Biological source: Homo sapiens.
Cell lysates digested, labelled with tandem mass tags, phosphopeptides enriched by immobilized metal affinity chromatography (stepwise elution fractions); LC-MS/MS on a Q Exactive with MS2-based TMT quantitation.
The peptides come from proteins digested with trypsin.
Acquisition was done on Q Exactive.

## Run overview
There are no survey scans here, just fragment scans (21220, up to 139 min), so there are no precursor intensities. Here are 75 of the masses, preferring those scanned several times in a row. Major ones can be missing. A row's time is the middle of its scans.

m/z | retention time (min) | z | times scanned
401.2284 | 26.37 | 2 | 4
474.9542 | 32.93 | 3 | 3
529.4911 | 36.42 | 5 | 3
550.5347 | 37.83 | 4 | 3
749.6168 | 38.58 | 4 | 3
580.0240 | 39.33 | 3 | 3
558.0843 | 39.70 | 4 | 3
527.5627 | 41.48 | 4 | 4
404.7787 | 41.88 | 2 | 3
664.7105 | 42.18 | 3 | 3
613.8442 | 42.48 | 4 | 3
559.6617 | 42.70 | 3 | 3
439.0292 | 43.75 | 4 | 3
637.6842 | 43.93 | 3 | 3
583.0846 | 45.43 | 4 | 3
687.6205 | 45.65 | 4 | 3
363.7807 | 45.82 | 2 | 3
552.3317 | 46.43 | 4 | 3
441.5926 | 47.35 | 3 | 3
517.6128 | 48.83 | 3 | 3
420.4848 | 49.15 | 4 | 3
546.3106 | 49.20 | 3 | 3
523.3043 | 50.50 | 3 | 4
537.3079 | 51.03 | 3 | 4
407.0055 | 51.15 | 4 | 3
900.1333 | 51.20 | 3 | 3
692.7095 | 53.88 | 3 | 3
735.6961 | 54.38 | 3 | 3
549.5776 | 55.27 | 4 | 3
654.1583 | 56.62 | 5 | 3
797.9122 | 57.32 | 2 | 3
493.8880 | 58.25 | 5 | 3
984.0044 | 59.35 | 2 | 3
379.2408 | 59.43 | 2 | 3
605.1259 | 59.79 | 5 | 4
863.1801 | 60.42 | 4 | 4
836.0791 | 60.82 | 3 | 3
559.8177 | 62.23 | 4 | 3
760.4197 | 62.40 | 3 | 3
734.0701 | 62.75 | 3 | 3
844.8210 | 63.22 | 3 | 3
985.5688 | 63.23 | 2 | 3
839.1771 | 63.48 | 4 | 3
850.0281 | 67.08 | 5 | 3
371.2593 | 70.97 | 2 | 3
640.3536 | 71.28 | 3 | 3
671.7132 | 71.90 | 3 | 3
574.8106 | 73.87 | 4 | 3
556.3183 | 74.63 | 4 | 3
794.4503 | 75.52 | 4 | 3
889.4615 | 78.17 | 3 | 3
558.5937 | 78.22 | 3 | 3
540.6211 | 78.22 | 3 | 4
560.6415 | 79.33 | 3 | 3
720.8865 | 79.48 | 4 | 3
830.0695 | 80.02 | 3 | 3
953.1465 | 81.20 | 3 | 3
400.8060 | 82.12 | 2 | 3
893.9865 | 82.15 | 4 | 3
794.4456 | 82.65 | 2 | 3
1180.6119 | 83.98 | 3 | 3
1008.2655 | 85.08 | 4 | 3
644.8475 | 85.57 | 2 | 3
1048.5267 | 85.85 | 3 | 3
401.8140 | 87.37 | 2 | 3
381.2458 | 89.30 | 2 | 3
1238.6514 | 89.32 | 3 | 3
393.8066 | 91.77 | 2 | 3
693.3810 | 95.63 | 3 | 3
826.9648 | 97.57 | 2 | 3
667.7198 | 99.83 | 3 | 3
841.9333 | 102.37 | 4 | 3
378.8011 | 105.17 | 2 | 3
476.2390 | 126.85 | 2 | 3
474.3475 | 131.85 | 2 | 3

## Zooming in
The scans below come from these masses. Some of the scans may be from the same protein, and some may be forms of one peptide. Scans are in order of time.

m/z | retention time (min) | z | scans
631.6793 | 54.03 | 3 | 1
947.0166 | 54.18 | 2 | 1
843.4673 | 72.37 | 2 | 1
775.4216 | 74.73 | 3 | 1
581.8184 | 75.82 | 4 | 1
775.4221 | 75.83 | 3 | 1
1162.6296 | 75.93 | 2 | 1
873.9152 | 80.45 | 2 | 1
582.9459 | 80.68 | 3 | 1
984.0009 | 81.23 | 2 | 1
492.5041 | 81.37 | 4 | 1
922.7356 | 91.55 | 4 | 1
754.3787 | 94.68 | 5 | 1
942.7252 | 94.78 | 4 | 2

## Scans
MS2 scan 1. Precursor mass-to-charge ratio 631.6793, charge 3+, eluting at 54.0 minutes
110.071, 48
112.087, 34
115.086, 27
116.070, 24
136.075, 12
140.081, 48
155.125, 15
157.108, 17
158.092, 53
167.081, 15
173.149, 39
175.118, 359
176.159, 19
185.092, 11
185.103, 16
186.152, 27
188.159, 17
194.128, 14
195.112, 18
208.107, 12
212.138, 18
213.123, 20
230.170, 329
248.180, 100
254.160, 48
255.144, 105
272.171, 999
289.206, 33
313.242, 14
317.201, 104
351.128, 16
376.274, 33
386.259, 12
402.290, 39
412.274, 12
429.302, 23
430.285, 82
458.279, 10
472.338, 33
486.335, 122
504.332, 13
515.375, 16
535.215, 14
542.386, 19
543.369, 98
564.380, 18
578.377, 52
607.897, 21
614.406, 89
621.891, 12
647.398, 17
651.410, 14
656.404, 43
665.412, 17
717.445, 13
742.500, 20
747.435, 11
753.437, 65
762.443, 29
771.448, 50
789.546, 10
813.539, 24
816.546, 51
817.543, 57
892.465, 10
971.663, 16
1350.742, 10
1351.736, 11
Best hit: (tmt)-SILAK(tmt)PSSS(ph)PDPR
Probability correct: 0.90
Also possible: (tmt)-SILAK(tmt)PSS(ph)SPDPR (0.05)
Protein: Death-inducer obliterator 1 (DIDO1, Q9BTC0)
Labelled peaks for the first candidate:
m/z 112.09: imm. R-NH3
m/z 157.11: y(1)-H2O
m/z 158.09: y(1)-NH3
m/z 167.08: int(PS-H2O)
m/z 175.12: y(1)
m/z 185.09: int(PS)
m/z 230.17: cleaved tag
m/z 254.16: y(2)-H2O
m/z 255.14: y(2)-NH3
m/z 272.17: y(2)
m/z 289.21: a(1)
m/z 317.20: b(1)
m/z 402.29: a(2)
m/z 412.27: b(2)-H2O
m/z 429.30: int(AK(tmt))
m/z 430.29: b(2)
m/z 486.34: b(5)^2+
m/z 515.38: a(3)
m/z 542.39: int(LAK(tmt))
m/z 543.37: b(3)
m/z 578.38: b(7)^2+
m/z 614.41: b(4)
m/z 621.89: b(8)^2+
m/z 656.40: b(9)-H3PO4^2+
m/z 762.44: b(11)-H3PO4^2+
m/z 971.66: b(5)

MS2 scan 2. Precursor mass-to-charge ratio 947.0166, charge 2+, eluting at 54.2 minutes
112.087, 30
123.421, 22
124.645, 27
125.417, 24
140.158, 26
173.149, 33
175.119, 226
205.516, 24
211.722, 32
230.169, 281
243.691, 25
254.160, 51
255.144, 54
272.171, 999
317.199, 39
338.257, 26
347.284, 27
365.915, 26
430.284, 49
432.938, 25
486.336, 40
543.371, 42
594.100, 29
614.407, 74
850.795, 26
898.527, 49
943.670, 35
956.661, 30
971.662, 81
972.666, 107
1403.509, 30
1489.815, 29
Same neutral mass as scan 1, in a different charge state and at about the same time. Shared peaks include scan 1's b(1), b(2), b(3), b(4), b(5), y(1) and y(2).
Best hit: (tmt)-SILAK(tmt)PSSS(ph)PDPR
Probability correct: 0.55
Also possible: (tmt)-SILAK(tmt)PS(ph)SSPDPR (0.25); (tmt)-SILAK(tmt)PSS(ph)SPDPR (0.20)
Protein: Death-inducer obliterator 1 (DIDO1, Q9BTC0)
Labelled peaks for the first candidate:
m/z 112.09: imm. R-NH3
m/z 175.12: y(1)
m/z 230.17: cleaved tag
m/z 254.16: y(2)-H2O
m/z 255.14: y(2)-NH3
m/z 272.17: y(2)
m/z 317.20: b(1)
m/z 430.28: b(2)
m/z 543.37: b(3)
m/z 614.41: b(4)
m/z 943.67: a(5)
m/z 971.66: b(5)
m/z 1489.82: b(10)-NH3

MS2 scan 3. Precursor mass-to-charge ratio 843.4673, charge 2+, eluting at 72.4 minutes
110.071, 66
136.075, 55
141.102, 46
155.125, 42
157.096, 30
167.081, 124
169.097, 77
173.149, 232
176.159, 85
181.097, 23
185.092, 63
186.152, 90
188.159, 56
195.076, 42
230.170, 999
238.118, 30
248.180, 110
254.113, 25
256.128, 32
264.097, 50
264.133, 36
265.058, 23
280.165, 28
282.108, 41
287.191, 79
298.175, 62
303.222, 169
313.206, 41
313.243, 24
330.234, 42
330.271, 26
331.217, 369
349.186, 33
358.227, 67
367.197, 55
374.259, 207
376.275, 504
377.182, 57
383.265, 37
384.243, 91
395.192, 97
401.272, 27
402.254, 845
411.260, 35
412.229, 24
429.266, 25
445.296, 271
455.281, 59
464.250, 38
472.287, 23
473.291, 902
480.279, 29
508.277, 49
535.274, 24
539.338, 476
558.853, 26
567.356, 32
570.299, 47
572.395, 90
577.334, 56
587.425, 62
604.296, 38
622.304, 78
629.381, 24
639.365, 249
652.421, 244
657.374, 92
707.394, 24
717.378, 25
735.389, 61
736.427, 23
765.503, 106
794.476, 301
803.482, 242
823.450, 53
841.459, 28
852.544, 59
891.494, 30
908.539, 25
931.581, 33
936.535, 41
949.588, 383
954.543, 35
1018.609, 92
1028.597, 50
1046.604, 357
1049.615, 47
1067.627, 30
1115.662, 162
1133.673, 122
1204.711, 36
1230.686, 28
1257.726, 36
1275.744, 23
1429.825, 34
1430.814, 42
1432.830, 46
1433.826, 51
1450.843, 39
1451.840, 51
Best hit: (tmt)-TAAPS(ph)PSLLYK(tmt)
Probability correct: 0.99
Protein: Death-inducer obliterator 1 (DIDO1, Q9BTC0)
Labelled peaks:
m/z 136.08: imm. Y
m/z 141.10: int(AP-CO)
m/z 157.10: int(PS-CO)
m/z 167.08: int(PS-H2O)
m/z 169.10: int(AP)
m/z 185.09: int(PS)
m/z 230.17: cleaved tag
m/z 265.06: int(PS(ph))
m/z 280.17: int(PSL-H2O)
m/z 298.18: int(PSL)
m/z 303.22: a(1)
m/z 331.22: b(1)
m/z 374.26: a(2)
m/z 376.28: y(1)
m/z 384.24: b(2)-H2O
m/z 402.25: b(2)
m/z 411.26: int(PSLL)
m/z 445.30: a(3)
m/z 455.28: b(3)-H2O
m/z 473.29: b(3)
m/z 539.34: y(2)
m/z 639.37: b(5)-H3PO4
m/z 652.42: y(3)
m/z 765.50: y(4)
m/z 794.48: parent-H3PO4^2+
m/z 823.45: b(7)-H3PO4
m/z 852.54: y(5)
m/z 931.58: y(6)-H2O
m/z 936.54: b(8)-H3PO4
m/z 949.59: y(6)
m/z 1018.61: y(7)-H3PO4
m/z 1049.62: b(9)-H3PO4
m/z 1115.66: y(8)-H3PO4
m/z 1257.73: y(10)-H3PO4

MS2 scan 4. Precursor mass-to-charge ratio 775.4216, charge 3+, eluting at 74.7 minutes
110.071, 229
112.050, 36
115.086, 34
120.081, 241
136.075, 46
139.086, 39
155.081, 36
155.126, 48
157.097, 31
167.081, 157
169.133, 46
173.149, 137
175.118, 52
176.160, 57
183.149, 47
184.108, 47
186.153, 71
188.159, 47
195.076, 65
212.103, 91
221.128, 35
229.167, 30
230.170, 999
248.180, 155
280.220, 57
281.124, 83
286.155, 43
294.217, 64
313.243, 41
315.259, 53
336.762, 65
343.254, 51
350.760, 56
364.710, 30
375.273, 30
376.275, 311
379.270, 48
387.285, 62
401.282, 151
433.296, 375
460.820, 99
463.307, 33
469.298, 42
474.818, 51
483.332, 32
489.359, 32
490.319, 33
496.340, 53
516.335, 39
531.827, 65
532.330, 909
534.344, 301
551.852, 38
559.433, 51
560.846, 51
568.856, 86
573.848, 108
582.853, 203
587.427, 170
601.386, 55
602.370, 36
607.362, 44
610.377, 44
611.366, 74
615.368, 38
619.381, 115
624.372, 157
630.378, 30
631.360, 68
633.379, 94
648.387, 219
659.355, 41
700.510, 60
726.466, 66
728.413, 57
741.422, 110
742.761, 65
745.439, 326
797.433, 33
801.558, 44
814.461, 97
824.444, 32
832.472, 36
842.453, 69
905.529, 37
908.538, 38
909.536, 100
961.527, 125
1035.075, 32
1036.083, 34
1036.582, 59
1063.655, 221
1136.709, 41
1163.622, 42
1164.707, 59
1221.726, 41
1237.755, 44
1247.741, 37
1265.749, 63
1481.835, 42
Best hit: (tmt)-K(tmt)LTFDTTFS(ph)PNTGK(tmt)
Probability correct: 0.98
Protein: Non-selective voltage-gated ion channel VDAC2 (VDAC2, P45880)
Labelled peaks:
m/z 120.08: imm. F
m/z 184.11: int(PN-CO)
m/z 212.10: int(PN)
m/z 230.17: cleaved tag
m/z 294.22: b(1)^2+
m/z 350.76: b(2)^2+
m/z 364.71: y(5)-NH3^2+
m/z 376.28: y(1)
m/z 401.28: b(3)^2+
m/z 433.30: y(2)
m/z 474.82: b(4)^2+
m/z 516.34: y(3)-H2O
m/z 532.33: b(5)^2+
m/z 534.34: y(3)
m/z 559.43: a(1)
m/z 573.85: b(6)-H2O^2+
m/z 582.85: b(6)^2+
m/z 587.43: b(1)
m/z 624.37: b(7)-H2O^2+
m/z 630.38: y(4)-H2O
m/z 631.36: y(4)-NH3
m/z 633.38: b(7)^2+
m/z 648.39: y(4)
m/z 700.51: b(2)
m/z 728.41: y(5)-NH3
m/z 741.42: b(9)-H3PO4^2+
m/z 742.76: parent-H3PO4^3+
m/z 745.44: y(5)
m/z 801.56: b(3)
m/z 814.46: y(6)-H3PO4
m/z 961.53: y(7)-H3PO4
m/z 1063.66: b(5)
m/z 1136.71: a(6)
m/z 1163.62: y(9)-H3PO4
m/z 1164.71: b(6)
m/z 1237.76: a(7)
m/z 1247.74: b(7)-H2O
m/z 1265.75: b(7)
m/z 1481.84: b(9)-H3PO4

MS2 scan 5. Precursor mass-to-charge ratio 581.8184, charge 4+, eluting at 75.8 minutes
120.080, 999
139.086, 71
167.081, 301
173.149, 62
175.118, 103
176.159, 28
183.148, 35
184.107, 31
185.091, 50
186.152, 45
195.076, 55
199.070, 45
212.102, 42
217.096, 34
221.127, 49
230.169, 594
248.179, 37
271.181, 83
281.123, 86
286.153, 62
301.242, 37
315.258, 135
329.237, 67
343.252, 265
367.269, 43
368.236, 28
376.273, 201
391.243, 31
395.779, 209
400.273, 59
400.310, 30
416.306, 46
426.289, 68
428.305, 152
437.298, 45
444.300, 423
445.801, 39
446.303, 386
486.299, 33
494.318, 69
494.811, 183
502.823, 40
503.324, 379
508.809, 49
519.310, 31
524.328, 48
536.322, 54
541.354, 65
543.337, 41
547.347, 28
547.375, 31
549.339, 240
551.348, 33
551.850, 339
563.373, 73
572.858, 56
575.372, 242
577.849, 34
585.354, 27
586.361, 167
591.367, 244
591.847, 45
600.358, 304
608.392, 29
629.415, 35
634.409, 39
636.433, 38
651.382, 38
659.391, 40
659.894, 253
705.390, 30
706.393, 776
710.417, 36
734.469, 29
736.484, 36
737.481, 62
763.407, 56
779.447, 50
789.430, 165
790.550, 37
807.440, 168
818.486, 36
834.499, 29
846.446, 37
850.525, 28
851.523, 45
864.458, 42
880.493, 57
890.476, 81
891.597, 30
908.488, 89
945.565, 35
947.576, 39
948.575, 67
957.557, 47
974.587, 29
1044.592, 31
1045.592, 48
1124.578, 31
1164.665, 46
Best hit: (tmt)-LTFDTTFS(ph)PNTGK(tmt)K(tmt)
Probability correct: 0.99
Protein: Non-selective voltage-gated ion channel VDAC2 (VDAC2, P45880)
Labelled peaks:
m/z 120.08: imm. F
m/z 184.11: int(PN-CO)
m/z 212.10: int(PN)
m/z 230.17: cleaved tag
m/z 315.26: a(1)
m/z 343.25: b(1)
m/z 367.27: y(2)^2+
m/z 368.24: y(6)^3+
m/z 376.27: y(1)
m/z 395.78: y(3)^2+
m/z 416.31: a(2)
m/z 426.29: b(2)-H2O
m/z 437.30: y(4)-H2O^2+
m/z 444.30: b(2)
m/z 446.30: y(4)^2+
m/z 494.32: y(5)-H2O^2+
m/z 494.81: y(5)-NH3^2+
m/z 503.32: y(5)^2+
m/z 543.34: y(6)-NH3^2+
m/z 551.85: y(6)^2+
m/z 563.37: a(3)
m/z 586.36: y(7)-H3PO4^2+
m/z 591.37: b(3)
m/z 659.89: y(8)-H3PO4^2+
m/z 706.39: b(4)
m/z 710.42: y(9)-H3PO4^2+
m/z 779.45: a(5)
m/z 789.43: b(5)-H2O
m/z 790.55: y(3)
m/z 807.44: b(5)
m/z 880.49: a(6)
m/z 890.48: b(6)-H2O
m/z 891.60: y(4)
m/z 908.49: b(6)
m/z 1124.58: b(8)-H3PO4

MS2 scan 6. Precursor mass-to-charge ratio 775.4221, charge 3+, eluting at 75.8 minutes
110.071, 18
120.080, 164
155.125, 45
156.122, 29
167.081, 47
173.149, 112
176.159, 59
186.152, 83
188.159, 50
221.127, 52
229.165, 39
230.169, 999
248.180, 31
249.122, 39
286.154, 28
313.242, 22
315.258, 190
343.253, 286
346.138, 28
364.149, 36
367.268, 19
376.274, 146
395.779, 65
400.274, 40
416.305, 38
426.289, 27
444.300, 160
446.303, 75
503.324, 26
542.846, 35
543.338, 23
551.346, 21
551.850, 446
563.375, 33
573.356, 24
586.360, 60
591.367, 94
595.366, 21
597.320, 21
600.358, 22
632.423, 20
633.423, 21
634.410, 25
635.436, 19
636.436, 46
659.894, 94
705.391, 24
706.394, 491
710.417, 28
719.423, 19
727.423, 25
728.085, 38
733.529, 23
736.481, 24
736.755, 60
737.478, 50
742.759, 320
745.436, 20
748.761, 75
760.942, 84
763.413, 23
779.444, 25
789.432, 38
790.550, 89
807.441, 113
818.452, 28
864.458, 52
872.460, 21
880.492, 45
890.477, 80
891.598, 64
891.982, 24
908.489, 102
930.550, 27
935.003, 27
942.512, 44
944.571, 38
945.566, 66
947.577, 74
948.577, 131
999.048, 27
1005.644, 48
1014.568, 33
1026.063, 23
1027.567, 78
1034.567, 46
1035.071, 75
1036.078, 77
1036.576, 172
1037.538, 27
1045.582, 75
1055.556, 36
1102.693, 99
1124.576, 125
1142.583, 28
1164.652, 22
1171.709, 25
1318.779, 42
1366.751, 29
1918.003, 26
Same neutral mass as scan 5, in a different charge state and at about the same time. Shared peaks include scan 5's y(1), y(2)^2+, y(3), y(3)^2+, y(4), y(4)^2+, y(5)^2+ and y(6)^2+.
Best hit: (tmt)-LTFDTTFS(ph)PNTGK(tmt)K(tmt)
Probability correct: 0.99
Protein: Non-selective voltage-gated ion channel VDAC2 (VDAC2, P45880)
Labelled peaks:
m/z 120.08: imm. F
m/z 221.13: int(TF-CO)
m/z 230.17: cleaved tag
m/z 249.12: int(TF)
m/z 315.26: a(1)
m/z 343.25: b(1)
m/z 346.14: int(TFD-H2O)
m/z 364.15: int(TFD)
m/z 367.27: y(2)^2+
m/z 376.27: y(1)
m/z 395.78: y(3)^2+
m/z 416.31: a(2)
m/z 426.29: b(2)-H2O
m/z 444.30: b(2)
m/z 446.30: y(4)^2+
m/z 503.32: y(5)^2+
m/z 542.85: y(6)-H2O^2+
m/z 543.34: y(6)-NH3^2+
m/z 551.85: y(6)^2+
m/z 563.38: a(3)
m/z 573.36: b(3)-H2O
m/z 586.36: y(7)-H3PO4^2+
m/z 591.37: b(3)
m/z 659.89: y(8)-H3PO4^2+
m/z 706.39: b(4)
m/z 710.42: y(9)-H3PO4^2+
m/z 727.42: int(PNTGK(tmt))
m/z 733.53: y(2)
m/z 742.76: parent-H3PO4^3+
m/z 760.94: y(10)-H3PO4^2+
m/z 779.44: a(5)
m/z 789.43: b(5)-H2O
m/z 790.55: y(3)
m/z 807.44: b(5)
m/z 818.45: y(11)-H3PO4^2+
m/z 880.49: a(6)
m/z 890.48: b(6)-H2O
m/z 891.60: y(4)
m/z 891.98: y(12)-H3PO4^2+
m/z 908.49: b(6)
m/z 942.51: y(13)-H3PO4^2+
m/z 1005.64: y(5)
m/z 1027.57: a(7)
m/z 1037.54: b(7)-H2O
m/z 1055.56: b(7)
m/z 1102.69: y(6)
m/z 1124.58: b(8)-H3PO4
m/z 1171.71: y(7)-H3PO4
m/z 1318.78: y(8)-H3PO4

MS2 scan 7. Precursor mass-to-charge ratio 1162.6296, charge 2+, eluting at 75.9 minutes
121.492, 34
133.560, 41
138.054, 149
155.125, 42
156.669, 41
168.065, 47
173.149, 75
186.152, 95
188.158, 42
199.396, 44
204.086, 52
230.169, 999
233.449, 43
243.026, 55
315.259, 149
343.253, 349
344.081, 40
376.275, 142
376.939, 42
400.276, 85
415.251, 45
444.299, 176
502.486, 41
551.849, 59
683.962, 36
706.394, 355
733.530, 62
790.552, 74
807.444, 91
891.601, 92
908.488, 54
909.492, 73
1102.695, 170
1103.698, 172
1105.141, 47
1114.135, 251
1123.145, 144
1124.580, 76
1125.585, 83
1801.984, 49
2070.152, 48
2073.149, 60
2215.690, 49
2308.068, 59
Same neutral mass as scan 5, at another charge and at about the same time. Shared peaks include that scan's b(1), b(2), b(4), b(5), b(6), y(1), y(3) and y(4).
Best hit: (tmt)-LTFDTTFS(ph)PNTGK(tmt)K(tmt)
Probability correct: 0.98
Protein: Non-selective voltage-gated ion channel VDAC2 (VDAC2, P45880)
Labelled peaks:
m/z 230.17: cleaved tag
m/z 315.26: a(1)
m/z 343.25: b(1)
m/z 376.28: y(1)
m/z 444.30: b(2)
m/z 706.39: b(4)
m/z 733.53: y(2)
m/z 790.55: y(3)
m/z 807.44: b(5)
m/z 891.60: y(4)
m/z 908.49: b(6)
m/z 1102.70: y(6)
m/z 1103.70: y(6) isotope
m/z 1124.58: b(8)-H3PO4
m/z 1125.59: b(8)-H3PO4 isotope

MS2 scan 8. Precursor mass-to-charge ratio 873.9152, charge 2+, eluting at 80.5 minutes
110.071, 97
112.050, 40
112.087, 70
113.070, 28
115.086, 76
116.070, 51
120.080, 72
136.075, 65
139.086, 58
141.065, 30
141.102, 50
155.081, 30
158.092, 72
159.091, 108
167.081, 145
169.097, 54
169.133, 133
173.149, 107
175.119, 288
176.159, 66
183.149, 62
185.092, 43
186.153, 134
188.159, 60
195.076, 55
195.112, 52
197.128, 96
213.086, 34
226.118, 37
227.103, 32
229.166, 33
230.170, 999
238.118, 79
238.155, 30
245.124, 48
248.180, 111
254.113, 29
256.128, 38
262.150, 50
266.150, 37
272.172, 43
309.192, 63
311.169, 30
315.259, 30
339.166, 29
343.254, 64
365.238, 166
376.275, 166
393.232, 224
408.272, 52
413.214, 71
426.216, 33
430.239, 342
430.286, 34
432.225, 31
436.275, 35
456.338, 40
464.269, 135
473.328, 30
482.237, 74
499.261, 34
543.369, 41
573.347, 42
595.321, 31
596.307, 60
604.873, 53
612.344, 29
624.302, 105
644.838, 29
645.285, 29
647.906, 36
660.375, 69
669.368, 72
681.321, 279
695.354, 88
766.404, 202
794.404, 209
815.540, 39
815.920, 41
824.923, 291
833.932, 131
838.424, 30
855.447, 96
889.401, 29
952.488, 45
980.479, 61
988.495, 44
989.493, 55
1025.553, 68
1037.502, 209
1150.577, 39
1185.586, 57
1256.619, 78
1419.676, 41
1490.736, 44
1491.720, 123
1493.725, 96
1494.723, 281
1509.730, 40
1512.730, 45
Best hit: (tmt)-YAC(cam)GLWGLS(ph)PASR
Probability correct: 0.99
Protein: Isoform 6 of Splicing factor 1 (SF1, Q15637-6)
Labelled peaks:
m/z 112.09: imm. R-NH3
m/z 136.08: imm. Y
m/z 158.09: y(1)-NH3
m/z 159.09: imm. W
m/z 175.12: y(1)
m/z 230.17: cleaved tag
m/z 238.12: int(PAS-H2O)
m/z 245.12: y(2)-NH3
m/z 256.13: int(PAS)
m/z 262.15: y(2)
m/z 365.24: a(1)
m/z 393.23: b(1)
m/z 413.21: y(4)-NH3
m/z 430.24: y(4)
m/z 436.28: a(2)
m/z 464.27: b(2)
m/z 499.26: y(5)-H3PO4
m/z 596.31: a(3)
m/z 612.34: y(6)-H3PO4
m/z 624.30: b(3)
m/z 669.37: y(7)-H3PO4
m/z 681.32: b(4)
m/z 766.40: a(5)
m/z 794.40: b(5)
m/z 824.92: parent-H3PO4^2+
m/z 855.45: y(8)-H3PO4
m/z 952.49: a(6)
m/z 980.48: b(6)
m/z 1025.55: y(10)-H3PO4
m/z 1037.50: b(7)
m/z 1150.58: b(8)
m/z 1185.59: y(11)-H3PO4
m/z 1256.62: y(12)-H3PO4

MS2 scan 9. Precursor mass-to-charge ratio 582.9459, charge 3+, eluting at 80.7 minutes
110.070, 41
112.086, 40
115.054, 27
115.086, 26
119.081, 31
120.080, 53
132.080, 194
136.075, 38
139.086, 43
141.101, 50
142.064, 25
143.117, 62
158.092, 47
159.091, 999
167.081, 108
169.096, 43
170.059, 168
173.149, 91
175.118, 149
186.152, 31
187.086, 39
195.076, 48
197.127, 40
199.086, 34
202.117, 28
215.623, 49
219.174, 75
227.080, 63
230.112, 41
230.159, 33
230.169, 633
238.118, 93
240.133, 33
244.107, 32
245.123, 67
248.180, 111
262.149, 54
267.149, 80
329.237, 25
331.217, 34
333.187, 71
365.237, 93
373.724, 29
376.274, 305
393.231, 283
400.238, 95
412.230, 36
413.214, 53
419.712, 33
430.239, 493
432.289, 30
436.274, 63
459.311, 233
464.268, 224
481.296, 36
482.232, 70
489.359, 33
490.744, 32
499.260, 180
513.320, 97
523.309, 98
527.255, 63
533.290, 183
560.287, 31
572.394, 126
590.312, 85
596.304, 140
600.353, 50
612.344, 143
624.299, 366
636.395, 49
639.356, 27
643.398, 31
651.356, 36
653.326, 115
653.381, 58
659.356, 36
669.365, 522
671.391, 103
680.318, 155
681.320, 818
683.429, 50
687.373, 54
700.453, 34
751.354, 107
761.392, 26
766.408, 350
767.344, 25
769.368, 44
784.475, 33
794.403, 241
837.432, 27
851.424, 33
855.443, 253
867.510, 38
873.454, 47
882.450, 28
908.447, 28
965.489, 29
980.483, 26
The same neutral mass as scan 8, at another charge and at about the same time. Recurring here: scan 8's b(2), b(3), b(4), b(5), b(6), y(1), y(2) and y(4).
Best hit: (tmt)-YAC(cam)GLWGLS(ph)PASR
Probability correct: 0.99
Protein: Isoform 6 of Splicing factor 1 (SF1, Q15637-6)
Labelled peaks:
m/z 112.09: imm. R-NH3
m/z 136.08: imm. Y
m/z 141.10: int(PA-CO)
m/z 158.09: y(1)-NH3
m/z 159.09: imm. W
m/z 169.10: int(PA)
m/z 175.12: y(1)
m/z 215.62: y(4)^2+
m/z 230.17: cleaved tag
m/z 244.11: int(WG)
m/z 245.12: y(2)-NH3
m/z 262.15: y(2)
m/z 333.19: y(3)
m/z 365.24: a(1)
m/z 393.23: b(1)
m/z 412.23: y(4)-H2O
m/z 413.21: y(4)-NH3
m/z 430.24: y(4)
m/z 436.27: a(2)
m/z 464.27: b(2)
m/z 499.26: y(5)-H3PO4
m/z 596.30: a(3)
m/z 612.34: y(6)-H3PO4
m/z 624.30: b(3)
m/z 653.33: a(4)
m/z 669.37: y(7)-H3PO4
m/z 681.32: b(4)
m/z 766.41: a(5)
m/z 767.34: y(7)
m/z 794.40: b(5)
m/z 855.44: y(8)-H3PO4
m/z 980.48: b(6)

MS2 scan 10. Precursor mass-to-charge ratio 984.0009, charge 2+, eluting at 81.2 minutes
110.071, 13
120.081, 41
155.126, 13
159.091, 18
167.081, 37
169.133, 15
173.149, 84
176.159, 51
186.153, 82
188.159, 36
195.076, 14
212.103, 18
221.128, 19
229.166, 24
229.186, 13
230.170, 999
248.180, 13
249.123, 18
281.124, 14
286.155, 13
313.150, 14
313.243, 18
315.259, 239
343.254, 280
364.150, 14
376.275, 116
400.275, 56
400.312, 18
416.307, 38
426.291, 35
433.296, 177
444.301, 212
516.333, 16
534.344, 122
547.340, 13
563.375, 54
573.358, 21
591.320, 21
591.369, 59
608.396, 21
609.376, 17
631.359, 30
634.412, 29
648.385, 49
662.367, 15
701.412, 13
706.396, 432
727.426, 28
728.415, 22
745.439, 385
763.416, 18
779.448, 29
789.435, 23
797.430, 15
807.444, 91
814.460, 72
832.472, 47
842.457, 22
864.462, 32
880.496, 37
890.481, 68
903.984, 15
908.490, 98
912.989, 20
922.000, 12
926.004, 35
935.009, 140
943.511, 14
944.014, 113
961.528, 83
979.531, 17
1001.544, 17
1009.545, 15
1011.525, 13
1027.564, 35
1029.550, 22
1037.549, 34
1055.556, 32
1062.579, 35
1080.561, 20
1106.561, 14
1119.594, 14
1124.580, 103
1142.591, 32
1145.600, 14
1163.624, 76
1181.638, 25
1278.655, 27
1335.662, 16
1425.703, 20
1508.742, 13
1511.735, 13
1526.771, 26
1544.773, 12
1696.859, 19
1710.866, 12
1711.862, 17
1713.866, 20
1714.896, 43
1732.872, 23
Relative to scan 4, the neutral mass is about 357.26 Da lighter. Recurring here: scan 4's y(1), y(2), y(3), y(4) and y(5). Moved by the same mass: scan 4's b(2) to 343.25 (b(1) here), b(3) to 444.30 (b(2) here), b(5) to 706.40 (b(4) here), b(6) to 807.44 (b(5) here), b(7) to 908.49 (b(6) here).
Best hit: (tmt)-LTFDTTFS(ph)PNTGK(tmt)
Probability correct: 0.98
Protein: Non-selective voltage-gated ion channel VDAC2 (VDAC2, P45880)
Labelled peaks:
m/z 120.08: imm. F
m/z 212.10: int(PN)
m/z 221.13: int(TF-CO)
m/z 230.17: cleaved tag
m/z 249.12: int(TF)
m/z 313.15: int(PNT)
m/z 315.26: a(1)
m/z 343.25: b(1)
m/z 364.15: int(TFD)
m/z 376.28: y(1)
m/z 416.31: a(2)
m/z 426.29: b(2)-H2O
m/z 433.30: y(2)
m/z 444.30: b(2)
m/z 516.33: y(3)-H2O
m/z 534.34: y(3)
m/z 563.38: a(3)
m/z 573.36: b(3)-H2O
m/z 591.37: b(3)
m/z 631.36: y(4)-NH3
m/z 648.39: y(4)
m/z 706.40: b(4)
m/z 727.43: y(5)-H2O
m/z 728.42: y(5)-NH3
m/z 745.44: y(5)
m/z 779.45: a(5)
m/z 789.44: b(5)-H2O
m/z 807.44: b(5)
m/z 814.46: y(6)-H3PO4
m/z 880.50: a(6)
m/z 890.48: b(6)-H2O
m/z 908.49: b(6)
m/z 935.01: parent-H3PO4^2+
m/z 961.53: y(7)-H3PO4
m/z 1027.56: a(7)
m/z 1037.55: b(7)-H2O
m/z 1055.56: b(7)
m/z 1062.58: y(8)-H3PO4
m/z 1124.58: b(8)-H3PO4
m/z 1163.62: y(9)-H3PO4
m/z 1278.66: y(10)-H3PO4
m/z 1526.77: y(12)-H3PO4

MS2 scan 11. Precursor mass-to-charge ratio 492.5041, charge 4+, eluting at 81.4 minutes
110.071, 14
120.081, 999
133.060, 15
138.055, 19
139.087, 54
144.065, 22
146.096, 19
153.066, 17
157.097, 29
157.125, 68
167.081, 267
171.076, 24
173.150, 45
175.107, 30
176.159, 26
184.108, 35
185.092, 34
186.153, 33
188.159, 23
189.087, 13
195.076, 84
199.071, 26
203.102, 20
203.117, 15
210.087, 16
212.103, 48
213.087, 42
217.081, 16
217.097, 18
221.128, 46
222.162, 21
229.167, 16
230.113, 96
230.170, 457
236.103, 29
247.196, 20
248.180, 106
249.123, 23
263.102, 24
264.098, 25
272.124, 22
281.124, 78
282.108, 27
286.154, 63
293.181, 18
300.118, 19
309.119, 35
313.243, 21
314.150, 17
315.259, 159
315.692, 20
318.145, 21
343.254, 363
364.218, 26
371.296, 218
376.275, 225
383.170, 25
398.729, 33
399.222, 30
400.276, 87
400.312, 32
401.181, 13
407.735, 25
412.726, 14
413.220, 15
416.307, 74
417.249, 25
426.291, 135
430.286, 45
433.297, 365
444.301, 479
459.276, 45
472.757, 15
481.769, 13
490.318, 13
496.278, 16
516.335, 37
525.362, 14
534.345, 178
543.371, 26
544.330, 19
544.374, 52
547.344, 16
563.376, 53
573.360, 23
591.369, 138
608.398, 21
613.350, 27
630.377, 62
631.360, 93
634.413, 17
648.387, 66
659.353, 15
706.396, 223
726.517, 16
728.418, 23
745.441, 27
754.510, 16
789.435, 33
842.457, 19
Same neutral mass as scan 10, in a different charge state and at about the same time. Shared peaks include that scan's b(2), b(3), b(4), y(1), y(2), y(3), y(4) and y(5).
Best hit: (tmt)-LTFDTTFS(ph)PNTGK(tmt)
Probability correct: 0.80
Also possible: (tmt)-LTFDTT(ph)FSPNTGK(tmt) (0.10); (tmt)-LTFDT(ph)TFSPNTGK(tmt) (0.10)
Protein: Non-selective voltage-gated ion channel VDAC2 (VDAC2, P45880)
Labelled peaks for the first candidate:
m/z 120.08: imm. F
m/z 175.11: int(TT-CO)
m/z 184.11: int(PN-CO)
m/z 185.09: int(TT-H2O)
m/z 189.09: int(DT-CO)
m/z 199.07: int(DT-H2O)
m/z 203.10: int(TT)
m/z 212.10: int(PN)
m/z 217.08: int(DT)
m/z 221.13: int(TF-CO)
m/z 230.17: cleaved tag
m/z 249.12: int(TF)
m/z 263.10: int(FD)
m/z 315.26: a(1)
m/z 315.69: y(4)-H2O^2+
m/z 343.25: b(1)
m/z 364.22: y(5)-H2O^2+
m/z 376.28: y(1)
m/z 407.74: y(6)-H3PO4^2+
m/z 416.31: a(2)
m/z 426.29: b(2)-H2O
m/z 433.30: y(2)
m/z 444.30: b(2)
m/z 516.34: y(3)-H2O
m/z 534.35: y(3)
m/z 563.38: a(3)
m/z 573.36: b(3)-H2O
m/z 591.37: b(3)
m/z 630.38: y(4)-H2O
m/z 631.36: y(4)-NH3
m/z 648.39: y(4)
m/z 706.40: b(4)
m/z 728.42: y(5)-NH3
m/z 745.44: y(5)
m/z 789.44: b(5)-H2O

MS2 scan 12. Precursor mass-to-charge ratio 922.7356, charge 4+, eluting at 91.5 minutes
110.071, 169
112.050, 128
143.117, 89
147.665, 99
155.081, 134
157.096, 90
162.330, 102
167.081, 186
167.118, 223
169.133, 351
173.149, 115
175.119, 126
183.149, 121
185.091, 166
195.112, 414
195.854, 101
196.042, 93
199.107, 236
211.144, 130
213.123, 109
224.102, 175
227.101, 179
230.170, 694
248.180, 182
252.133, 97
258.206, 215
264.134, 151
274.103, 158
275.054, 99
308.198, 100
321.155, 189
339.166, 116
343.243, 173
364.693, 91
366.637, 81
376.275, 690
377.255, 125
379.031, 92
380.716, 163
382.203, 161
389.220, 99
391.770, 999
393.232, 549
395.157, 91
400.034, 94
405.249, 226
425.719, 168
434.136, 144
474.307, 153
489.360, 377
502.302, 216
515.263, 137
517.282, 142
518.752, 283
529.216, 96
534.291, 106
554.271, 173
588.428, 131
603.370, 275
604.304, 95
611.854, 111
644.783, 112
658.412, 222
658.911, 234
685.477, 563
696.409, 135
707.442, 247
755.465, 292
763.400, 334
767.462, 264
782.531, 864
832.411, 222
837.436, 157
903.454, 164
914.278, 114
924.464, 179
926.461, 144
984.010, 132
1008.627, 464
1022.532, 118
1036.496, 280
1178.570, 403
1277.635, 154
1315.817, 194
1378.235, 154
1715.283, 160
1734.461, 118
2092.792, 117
Best hit: (tmt)-YPLC(cam)SADAAVSTTPPGS(ph)PPPPPPLPEPPVLK(tmt)
Probability correct: 0.35
Also possible: (tmt)-YPLC(cam)SADAAVSTT(ph)PPGSPPPPPPLPEPPVLK(tmt) (0.35); (tmt)-YPLC(cam)SADAAVST(ph)TPPGSPPPPPPLPEPPVLK(tmt) (0.10); (tmt)-YPLC(cam)SADAAVS(ph)TTPPGSPPPPPPLPEPPVLK(tmt) (0.10)
Protein: Death-inducer obliterator 1 (DIDO1, Q9BTC0)
Labelled peaks for the first candidate:
m/z 155.08: int(PG)
m/z 167.12: int(PP-CO)
m/z 183.15: int(PL-CO)
m/z 195.11: int(PP)
m/z 199.11: int(TP)
m/z 211.14: int(PL)
m/z 227.10: int(PE)
m/z 230.17: cleaved tag
m/z 252.13: int(PPG)
m/z 274.10: int(SAD)
m/z 308.20: int(PPL)
m/z 343.24: y(4)^2+
m/z 376.28: y(1)
m/z 389.22: int(PPPP)
m/z 391.77: y(5)^2+
m/z 393.23: b(1)
m/z 405.25: int(PPPL)
m/z 434.14: int(C(cam)SAD)
m/z 489.36: y(2)
m/z 502.30: int(PPPPL)
m/z 534.29: int(PPLPE)
m/z 588.43: y(3)
m/z 603.37: b(3)
m/z 658.41: y(10)^2+
m/z 658.91: y(10)^2+ isotope
m/z 685.48: y(4)
m/z 755.47: y(12)^2+
m/z 763.40: b(4)
m/z 782.53: y(5)
m/z 903.45: b(6)-H2O
m/z 1008.63: y(7)
m/z 1036.50: b(7)
m/z 1178.57: b(9)
m/z 1277.64: b(10)
m/z 1315.82: y(10)

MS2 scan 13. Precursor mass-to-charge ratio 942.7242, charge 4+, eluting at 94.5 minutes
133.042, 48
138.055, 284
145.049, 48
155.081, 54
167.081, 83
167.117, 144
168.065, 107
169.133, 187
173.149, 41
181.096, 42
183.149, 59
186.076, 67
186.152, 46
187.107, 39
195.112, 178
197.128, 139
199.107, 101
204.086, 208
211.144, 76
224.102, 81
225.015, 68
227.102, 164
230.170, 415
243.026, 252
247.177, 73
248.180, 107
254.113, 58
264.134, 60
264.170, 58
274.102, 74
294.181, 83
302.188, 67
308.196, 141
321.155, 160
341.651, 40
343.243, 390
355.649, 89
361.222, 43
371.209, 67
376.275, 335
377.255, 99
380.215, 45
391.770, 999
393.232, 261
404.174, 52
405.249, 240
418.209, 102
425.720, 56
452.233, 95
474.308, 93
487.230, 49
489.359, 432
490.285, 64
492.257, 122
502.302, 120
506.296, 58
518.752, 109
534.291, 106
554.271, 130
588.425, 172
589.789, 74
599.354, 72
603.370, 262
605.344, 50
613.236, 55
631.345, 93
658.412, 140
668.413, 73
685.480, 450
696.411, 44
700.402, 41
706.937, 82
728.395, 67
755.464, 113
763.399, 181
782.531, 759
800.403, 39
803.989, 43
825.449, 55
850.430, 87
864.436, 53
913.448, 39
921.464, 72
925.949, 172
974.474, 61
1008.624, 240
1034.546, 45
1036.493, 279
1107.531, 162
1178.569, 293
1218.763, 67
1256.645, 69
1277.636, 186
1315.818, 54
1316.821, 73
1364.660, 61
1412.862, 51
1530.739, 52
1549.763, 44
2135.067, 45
Best hit: (tmt)-YPLC(cam)SADAAVSTT(ph)PPGS(ph)PPPPPPLPEPPVLK(tmt)
Probability correct: 0.70
Also possible: (tmt)-YPLC(cam)SADAAVST(ph)T(ph)PPGSPPPPPPLPEPPVLK(tmt) (0.10); (tmt)-YPLC(cam)SADAAVST(ph)TPPGS(ph)PPPPPPLPEPPVLK(tmt) (0.10)
Protein: Death-inducer obliterator 1 (DIDO1, Q9BTC0)
Labelled peaks for the first candidate:
m/z 133.04: imm. C(cam)
m/z 155.08: int(PG)
m/z 167.12: int(PP-CO)
m/z 169.13: int(PV-CO)
m/z 183.15: int(PL-CO)
m/z 187.11: int(VS)
m/z 195.11: int(PP)
m/z 197.13: int(PV)
m/z 199.11: int(PE-CO)
m/z 211.14: int(PL)
m/z 227.10: int(PE)
m/z 230.17: cleaved tag
m/z 274.10: int(SAD)
m/z 294.18: int(PPV)
m/z 308.20: int(PPL)
m/z 343.24: y(4)^2+
m/z 376.28: y(1)
m/z 391.77: y(5)^2+
m/z 393.23: b(1)
m/z 405.25: int(PPPL)
m/z 489.36: y(2)
m/z 490.29: b(2)
m/z 502.30: int(PPPPL)
m/z 534.29: int(PPLPE)
m/z 588.43: y(3)
m/z 599.35: int(PPPPPL)
m/z 603.37: b(3)
m/z 613.24: int(PPGS(ph)PP)
m/z 631.35: int(PPPLPE)
m/z 658.41: y(10)^2+
m/z 685.48: y(4)
m/z 706.94: y(11)^2+
m/z 755.46: y(12)^2+
m/z 763.40: b(4)
m/z 782.53: y(5)
m/z 803.99: y(13)^2+
m/z 850.43: b(5)
m/z 921.46: b(6)
m/z 1008.62: y(7)
m/z 1036.49: b(7)
m/z 1107.53: b(8)
m/z 1178.57: b(9)
m/z 1218.76: y(9)
m/z 1277.64: b(10)
m/z 1315.82: y(10)
m/z 1316.82: y(10) isotope
m/z 1364.66: b(11)
m/z 1412.86: y(11)

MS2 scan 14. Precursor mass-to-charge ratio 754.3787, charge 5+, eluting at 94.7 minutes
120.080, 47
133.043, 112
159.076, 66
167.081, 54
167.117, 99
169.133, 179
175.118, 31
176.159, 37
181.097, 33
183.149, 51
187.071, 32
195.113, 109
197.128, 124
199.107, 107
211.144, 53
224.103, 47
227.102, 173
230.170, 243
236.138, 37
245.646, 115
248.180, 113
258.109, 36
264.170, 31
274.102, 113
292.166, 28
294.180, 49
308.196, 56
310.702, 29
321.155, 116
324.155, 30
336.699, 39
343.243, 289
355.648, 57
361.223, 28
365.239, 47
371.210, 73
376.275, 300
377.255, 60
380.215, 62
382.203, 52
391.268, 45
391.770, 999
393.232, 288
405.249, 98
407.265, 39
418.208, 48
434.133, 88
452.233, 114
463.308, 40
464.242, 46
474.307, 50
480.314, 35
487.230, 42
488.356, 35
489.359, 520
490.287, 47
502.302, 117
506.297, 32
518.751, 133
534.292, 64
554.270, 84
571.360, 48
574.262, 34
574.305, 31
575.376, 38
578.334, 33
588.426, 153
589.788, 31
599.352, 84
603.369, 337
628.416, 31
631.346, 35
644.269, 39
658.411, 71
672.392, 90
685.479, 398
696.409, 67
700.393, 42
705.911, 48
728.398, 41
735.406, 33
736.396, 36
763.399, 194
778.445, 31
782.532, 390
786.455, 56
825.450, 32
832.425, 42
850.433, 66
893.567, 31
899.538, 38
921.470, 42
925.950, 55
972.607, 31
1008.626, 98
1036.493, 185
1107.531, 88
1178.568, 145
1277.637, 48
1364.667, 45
Best hit: (tmt)-YPLC(cam)SADAAVSTT(ph)PPGS(ph)PPPPPPLPEPPVLK(tmt)
Probability correct: 0.70
Also possible: (tmt)-YPLC(cam)SADAAVST(ph)T(ph)PPGSPPPPPPLPEPPVLK(tmt) (0.10); (tmt)-YPLC(cam)SADAAVST(ph)TPPGS(ph)PPPPPPLPEPPVLK(tmt) (0.10)
Protein: Death-inducer obliterator 1 (DIDO1, Q9BTC0)
Labelled peaks for the first candidate:
m/z 133.04: imm. C(cam)
m/z 159.08: int(SA)
m/z 167.12: int(PP-CO)
m/z 169.13: int(PV-CO)
m/z 183.15: int(PL-CO)
m/z 187.07: int(AD)
m/z 195.11: int(PP)
m/z 197.13: int(PV)
m/z 199.11: int(PE-CO)
m/z 211.14: int(PL)
m/z 227.10: int(PE)
m/z 230.17: cleaved tag
m/z 258.11: int(ADA)
m/z 274.10: int(SAD)
m/z 292.17: int(PPP)
m/z 294.18: int(PPV)
m/z 308.20: int(PPL)
m/z 324.16: int(PEP)
m/z 343.24: y(4)^2+
m/z 365.24: a(1)
m/z 376.28: y(1)
m/z 391.77: y(5)^2+
m/z 393.23: b(1)
m/z 405.25: int(PPPL)
m/z 407.27: int(PPVL)
m/z 434.13: int(C(cam)SAD)
m/z 489.36: y(2)
m/z 490.29: b(2)
m/z 502.30: int(PPPPL)
m/z 534.29: int(PPLPE)
m/z 575.38: a(3)
m/z 588.43: y(3)
m/z 599.35: int(PPPPPL)
m/z 603.37: b(3)
m/z 631.35: int(PPPLPE)
m/z 644.27: int(PLC(cam)SAD)
m/z 658.41: y(10)^2+
m/z 685.48: y(4)
m/z 735.41: a(4)
m/z 763.40: b(4)
m/z 782.53: y(5)
m/z 832.43: b(5)-H2O
m/z 850.43: b(5)
m/z 893.57: y(6)-H2O
m/z 921.47: b(6)
m/z 1008.63: y(7)
m/z 1036.49: b(7)
m/z 1107.53: b(8)
m/z 1178.57: b(9)
m/z 1277.64: b(10)
m/z 1364.67: b(11)

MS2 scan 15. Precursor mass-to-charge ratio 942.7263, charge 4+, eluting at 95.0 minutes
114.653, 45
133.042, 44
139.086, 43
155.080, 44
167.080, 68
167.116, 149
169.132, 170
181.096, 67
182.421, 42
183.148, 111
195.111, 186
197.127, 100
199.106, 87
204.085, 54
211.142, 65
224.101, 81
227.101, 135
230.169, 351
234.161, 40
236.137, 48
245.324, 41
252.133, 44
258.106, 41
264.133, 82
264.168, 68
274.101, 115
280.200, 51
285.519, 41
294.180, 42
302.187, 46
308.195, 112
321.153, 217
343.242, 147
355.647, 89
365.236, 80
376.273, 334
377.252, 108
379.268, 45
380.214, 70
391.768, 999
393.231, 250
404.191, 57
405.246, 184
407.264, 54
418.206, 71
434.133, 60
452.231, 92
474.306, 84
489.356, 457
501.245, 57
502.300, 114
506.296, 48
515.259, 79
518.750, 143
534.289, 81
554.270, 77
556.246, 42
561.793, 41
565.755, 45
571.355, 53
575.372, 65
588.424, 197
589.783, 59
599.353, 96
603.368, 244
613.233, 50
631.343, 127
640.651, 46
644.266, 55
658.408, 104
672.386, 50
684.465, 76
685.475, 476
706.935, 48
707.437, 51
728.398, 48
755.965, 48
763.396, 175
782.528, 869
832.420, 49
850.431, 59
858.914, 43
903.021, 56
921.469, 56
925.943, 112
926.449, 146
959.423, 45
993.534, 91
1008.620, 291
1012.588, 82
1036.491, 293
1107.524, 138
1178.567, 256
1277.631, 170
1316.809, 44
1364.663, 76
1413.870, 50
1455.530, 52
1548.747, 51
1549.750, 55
Best hit: (tmt)-YPLC(cam)SADAAVSTT(ph)PPGS(ph)PPPPPPLPEPPVLK(tmt)
Probability correct: 0.75
Also possible: (tmt)-YPLC(cam)SADAAVST(ph)TPPGS(ph)PPPPPPLPEPPVLK(tmt) (0.20)
Protein: Death-inducer obliterator 1 (DIDO1, Q9BTC0)
Labelled peaks for the first candidate:
m/z 133.04: imm. C(cam)
m/z 155.08: int(PG)
m/z 167.12: int(PP-CO)
m/z 169.13: int(PV-CO)
m/z 183.15: int(PL-CO)
m/z 195.11: int(PP)
m/z 197.13: int(PV)
m/z 199.11: int(PE-CO)
m/z 211.14: int(PL)
m/z 227.10: int(PE)
m/z 230.17: cleaved tag
m/z 252.13: int(PPG)
m/z 258.11: int(ADA)
m/z 274.10: int(SAD)
m/z 294.18: int(PPV)
m/z 308.20: int(PPL)
m/z 343.24: y(4)^2+
m/z 365.24: a(1)
m/z 376.27: y(1)
m/z 391.77: y(5)^2+
m/z 393.23: b(1)
m/z 405.25: int(PPPL)
m/z 407.26: int(PPVL)
m/z 434.13: int(C(cam)SAD)
m/z 489.36: y(2)
m/z 502.30: int(PPPPL)
m/z 534.29: int(PPLPE)
m/z 575.37: a(3)
m/z 588.42: y(3)
m/z 599.35: int(PPPPPL)
m/z 603.37: b(3)
m/z 613.23: int(PPGS(ph)PP)
m/z 631.34: int(PPPLPE)
m/z 644.27: int(PLC(cam)SAD)
m/z 658.41: y(10)^2+
m/z 685.48: y(4)
m/z 706.94: y(11)^2+
m/z 707.44: y(11)^2+ isotope
m/z 763.40: b(4)
m/z 782.53: y(5)
m/z 832.42: b(5)-H2O
m/z 850.43: b(5)
m/z 921.47: b(6)
m/z 1008.62: y(7)
m/z 1012.59: y(18)-H3PO4^2+
m/z 1036.49: b(7)
m/z 1107.52: b(8)
m/z 1178.57: b(9)
m/z 1277.63: b(10)
m/z 1364.66: b(11)
m/z 1548.75: b(13)-H3PO4
m/z 1549.75: b(13)-H3PO4 isotope

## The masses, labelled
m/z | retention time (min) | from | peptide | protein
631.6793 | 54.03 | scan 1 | (tmt)-SILAK(tmt)PSSS(ph)PDPR (site uncertain) | DIDO1
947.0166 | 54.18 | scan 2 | (tmt)-SILAK(tmt)PSSS(ph)PDPR (site uncertain) | DIDO1
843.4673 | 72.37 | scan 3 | (tmt)-TAAPS(ph)PSLLYK(tmt) | DIDO1
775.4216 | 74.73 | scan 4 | (tmt)-K(tmt)LTFDTTFS(ph)PNTGK(tmt) | VDAC2
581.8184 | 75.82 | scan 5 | (tmt)-LTFDTTFS(ph)PNTGK(tmt)K(tmt) | VDAC2
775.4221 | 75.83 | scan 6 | (tmt)-LTFDTTFS(ph)PNTGK(tmt)K(tmt) | VDAC2
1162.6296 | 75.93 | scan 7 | (tmt)-LTFDTTFS(ph)PNTGK(tmt)K(tmt) | VDAC2
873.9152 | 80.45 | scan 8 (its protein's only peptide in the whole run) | (tmt)-YAC(cam)GLWGLS(ph)PASR | SF1 (rests on one peptide)
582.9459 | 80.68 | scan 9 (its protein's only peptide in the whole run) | (tmt)-YAC(cam)GLWGLS(ph)PASR | SF1 (rests on one peptide)
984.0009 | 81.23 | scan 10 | (tmt)-LTFDTTFS(ph)PNTGK(tmt) | VDAC2
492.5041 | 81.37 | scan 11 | (tmt)-LTFDTTFS(ph)PNTGK(tmt) (site uncertain) | VDAC2
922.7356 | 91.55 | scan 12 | (tmt)-YPLC(cam)SADAAVSTTPPGS(ph)PPPPPPLPEPPVLK(tmt) (site uncertain) | DIDO1
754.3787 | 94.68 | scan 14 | (tmt)-YPLC(cam)SADAAVSTT(ph)PPGS(ph)PPPPPPLPEPPVLK(tmt) (site uncertain) | DIDO1
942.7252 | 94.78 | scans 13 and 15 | (tmt)-YPLC(cam)SADAAVSTT(ph)PPGS(ph)PPPPPPLPEPPVLK(tmt) (site uncertain) | DIDO1

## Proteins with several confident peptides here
- Scans 1, 2, 3, 12, 13, 14 and 15: 3 peptides of Death-inducer obliterator 1 (DIDO1, Q9BTC0). These scans cover residues 519-529, 1011-1023 and 1244-1274 of its 2240 residues.
- Scans 4, 5, 6, 7, 10 and 11: 3 peptides of Non-selective voltage-gated ion channel VDAC2 (VDAC2, P45880). These scans cover residues 107-121 of its 294 residues.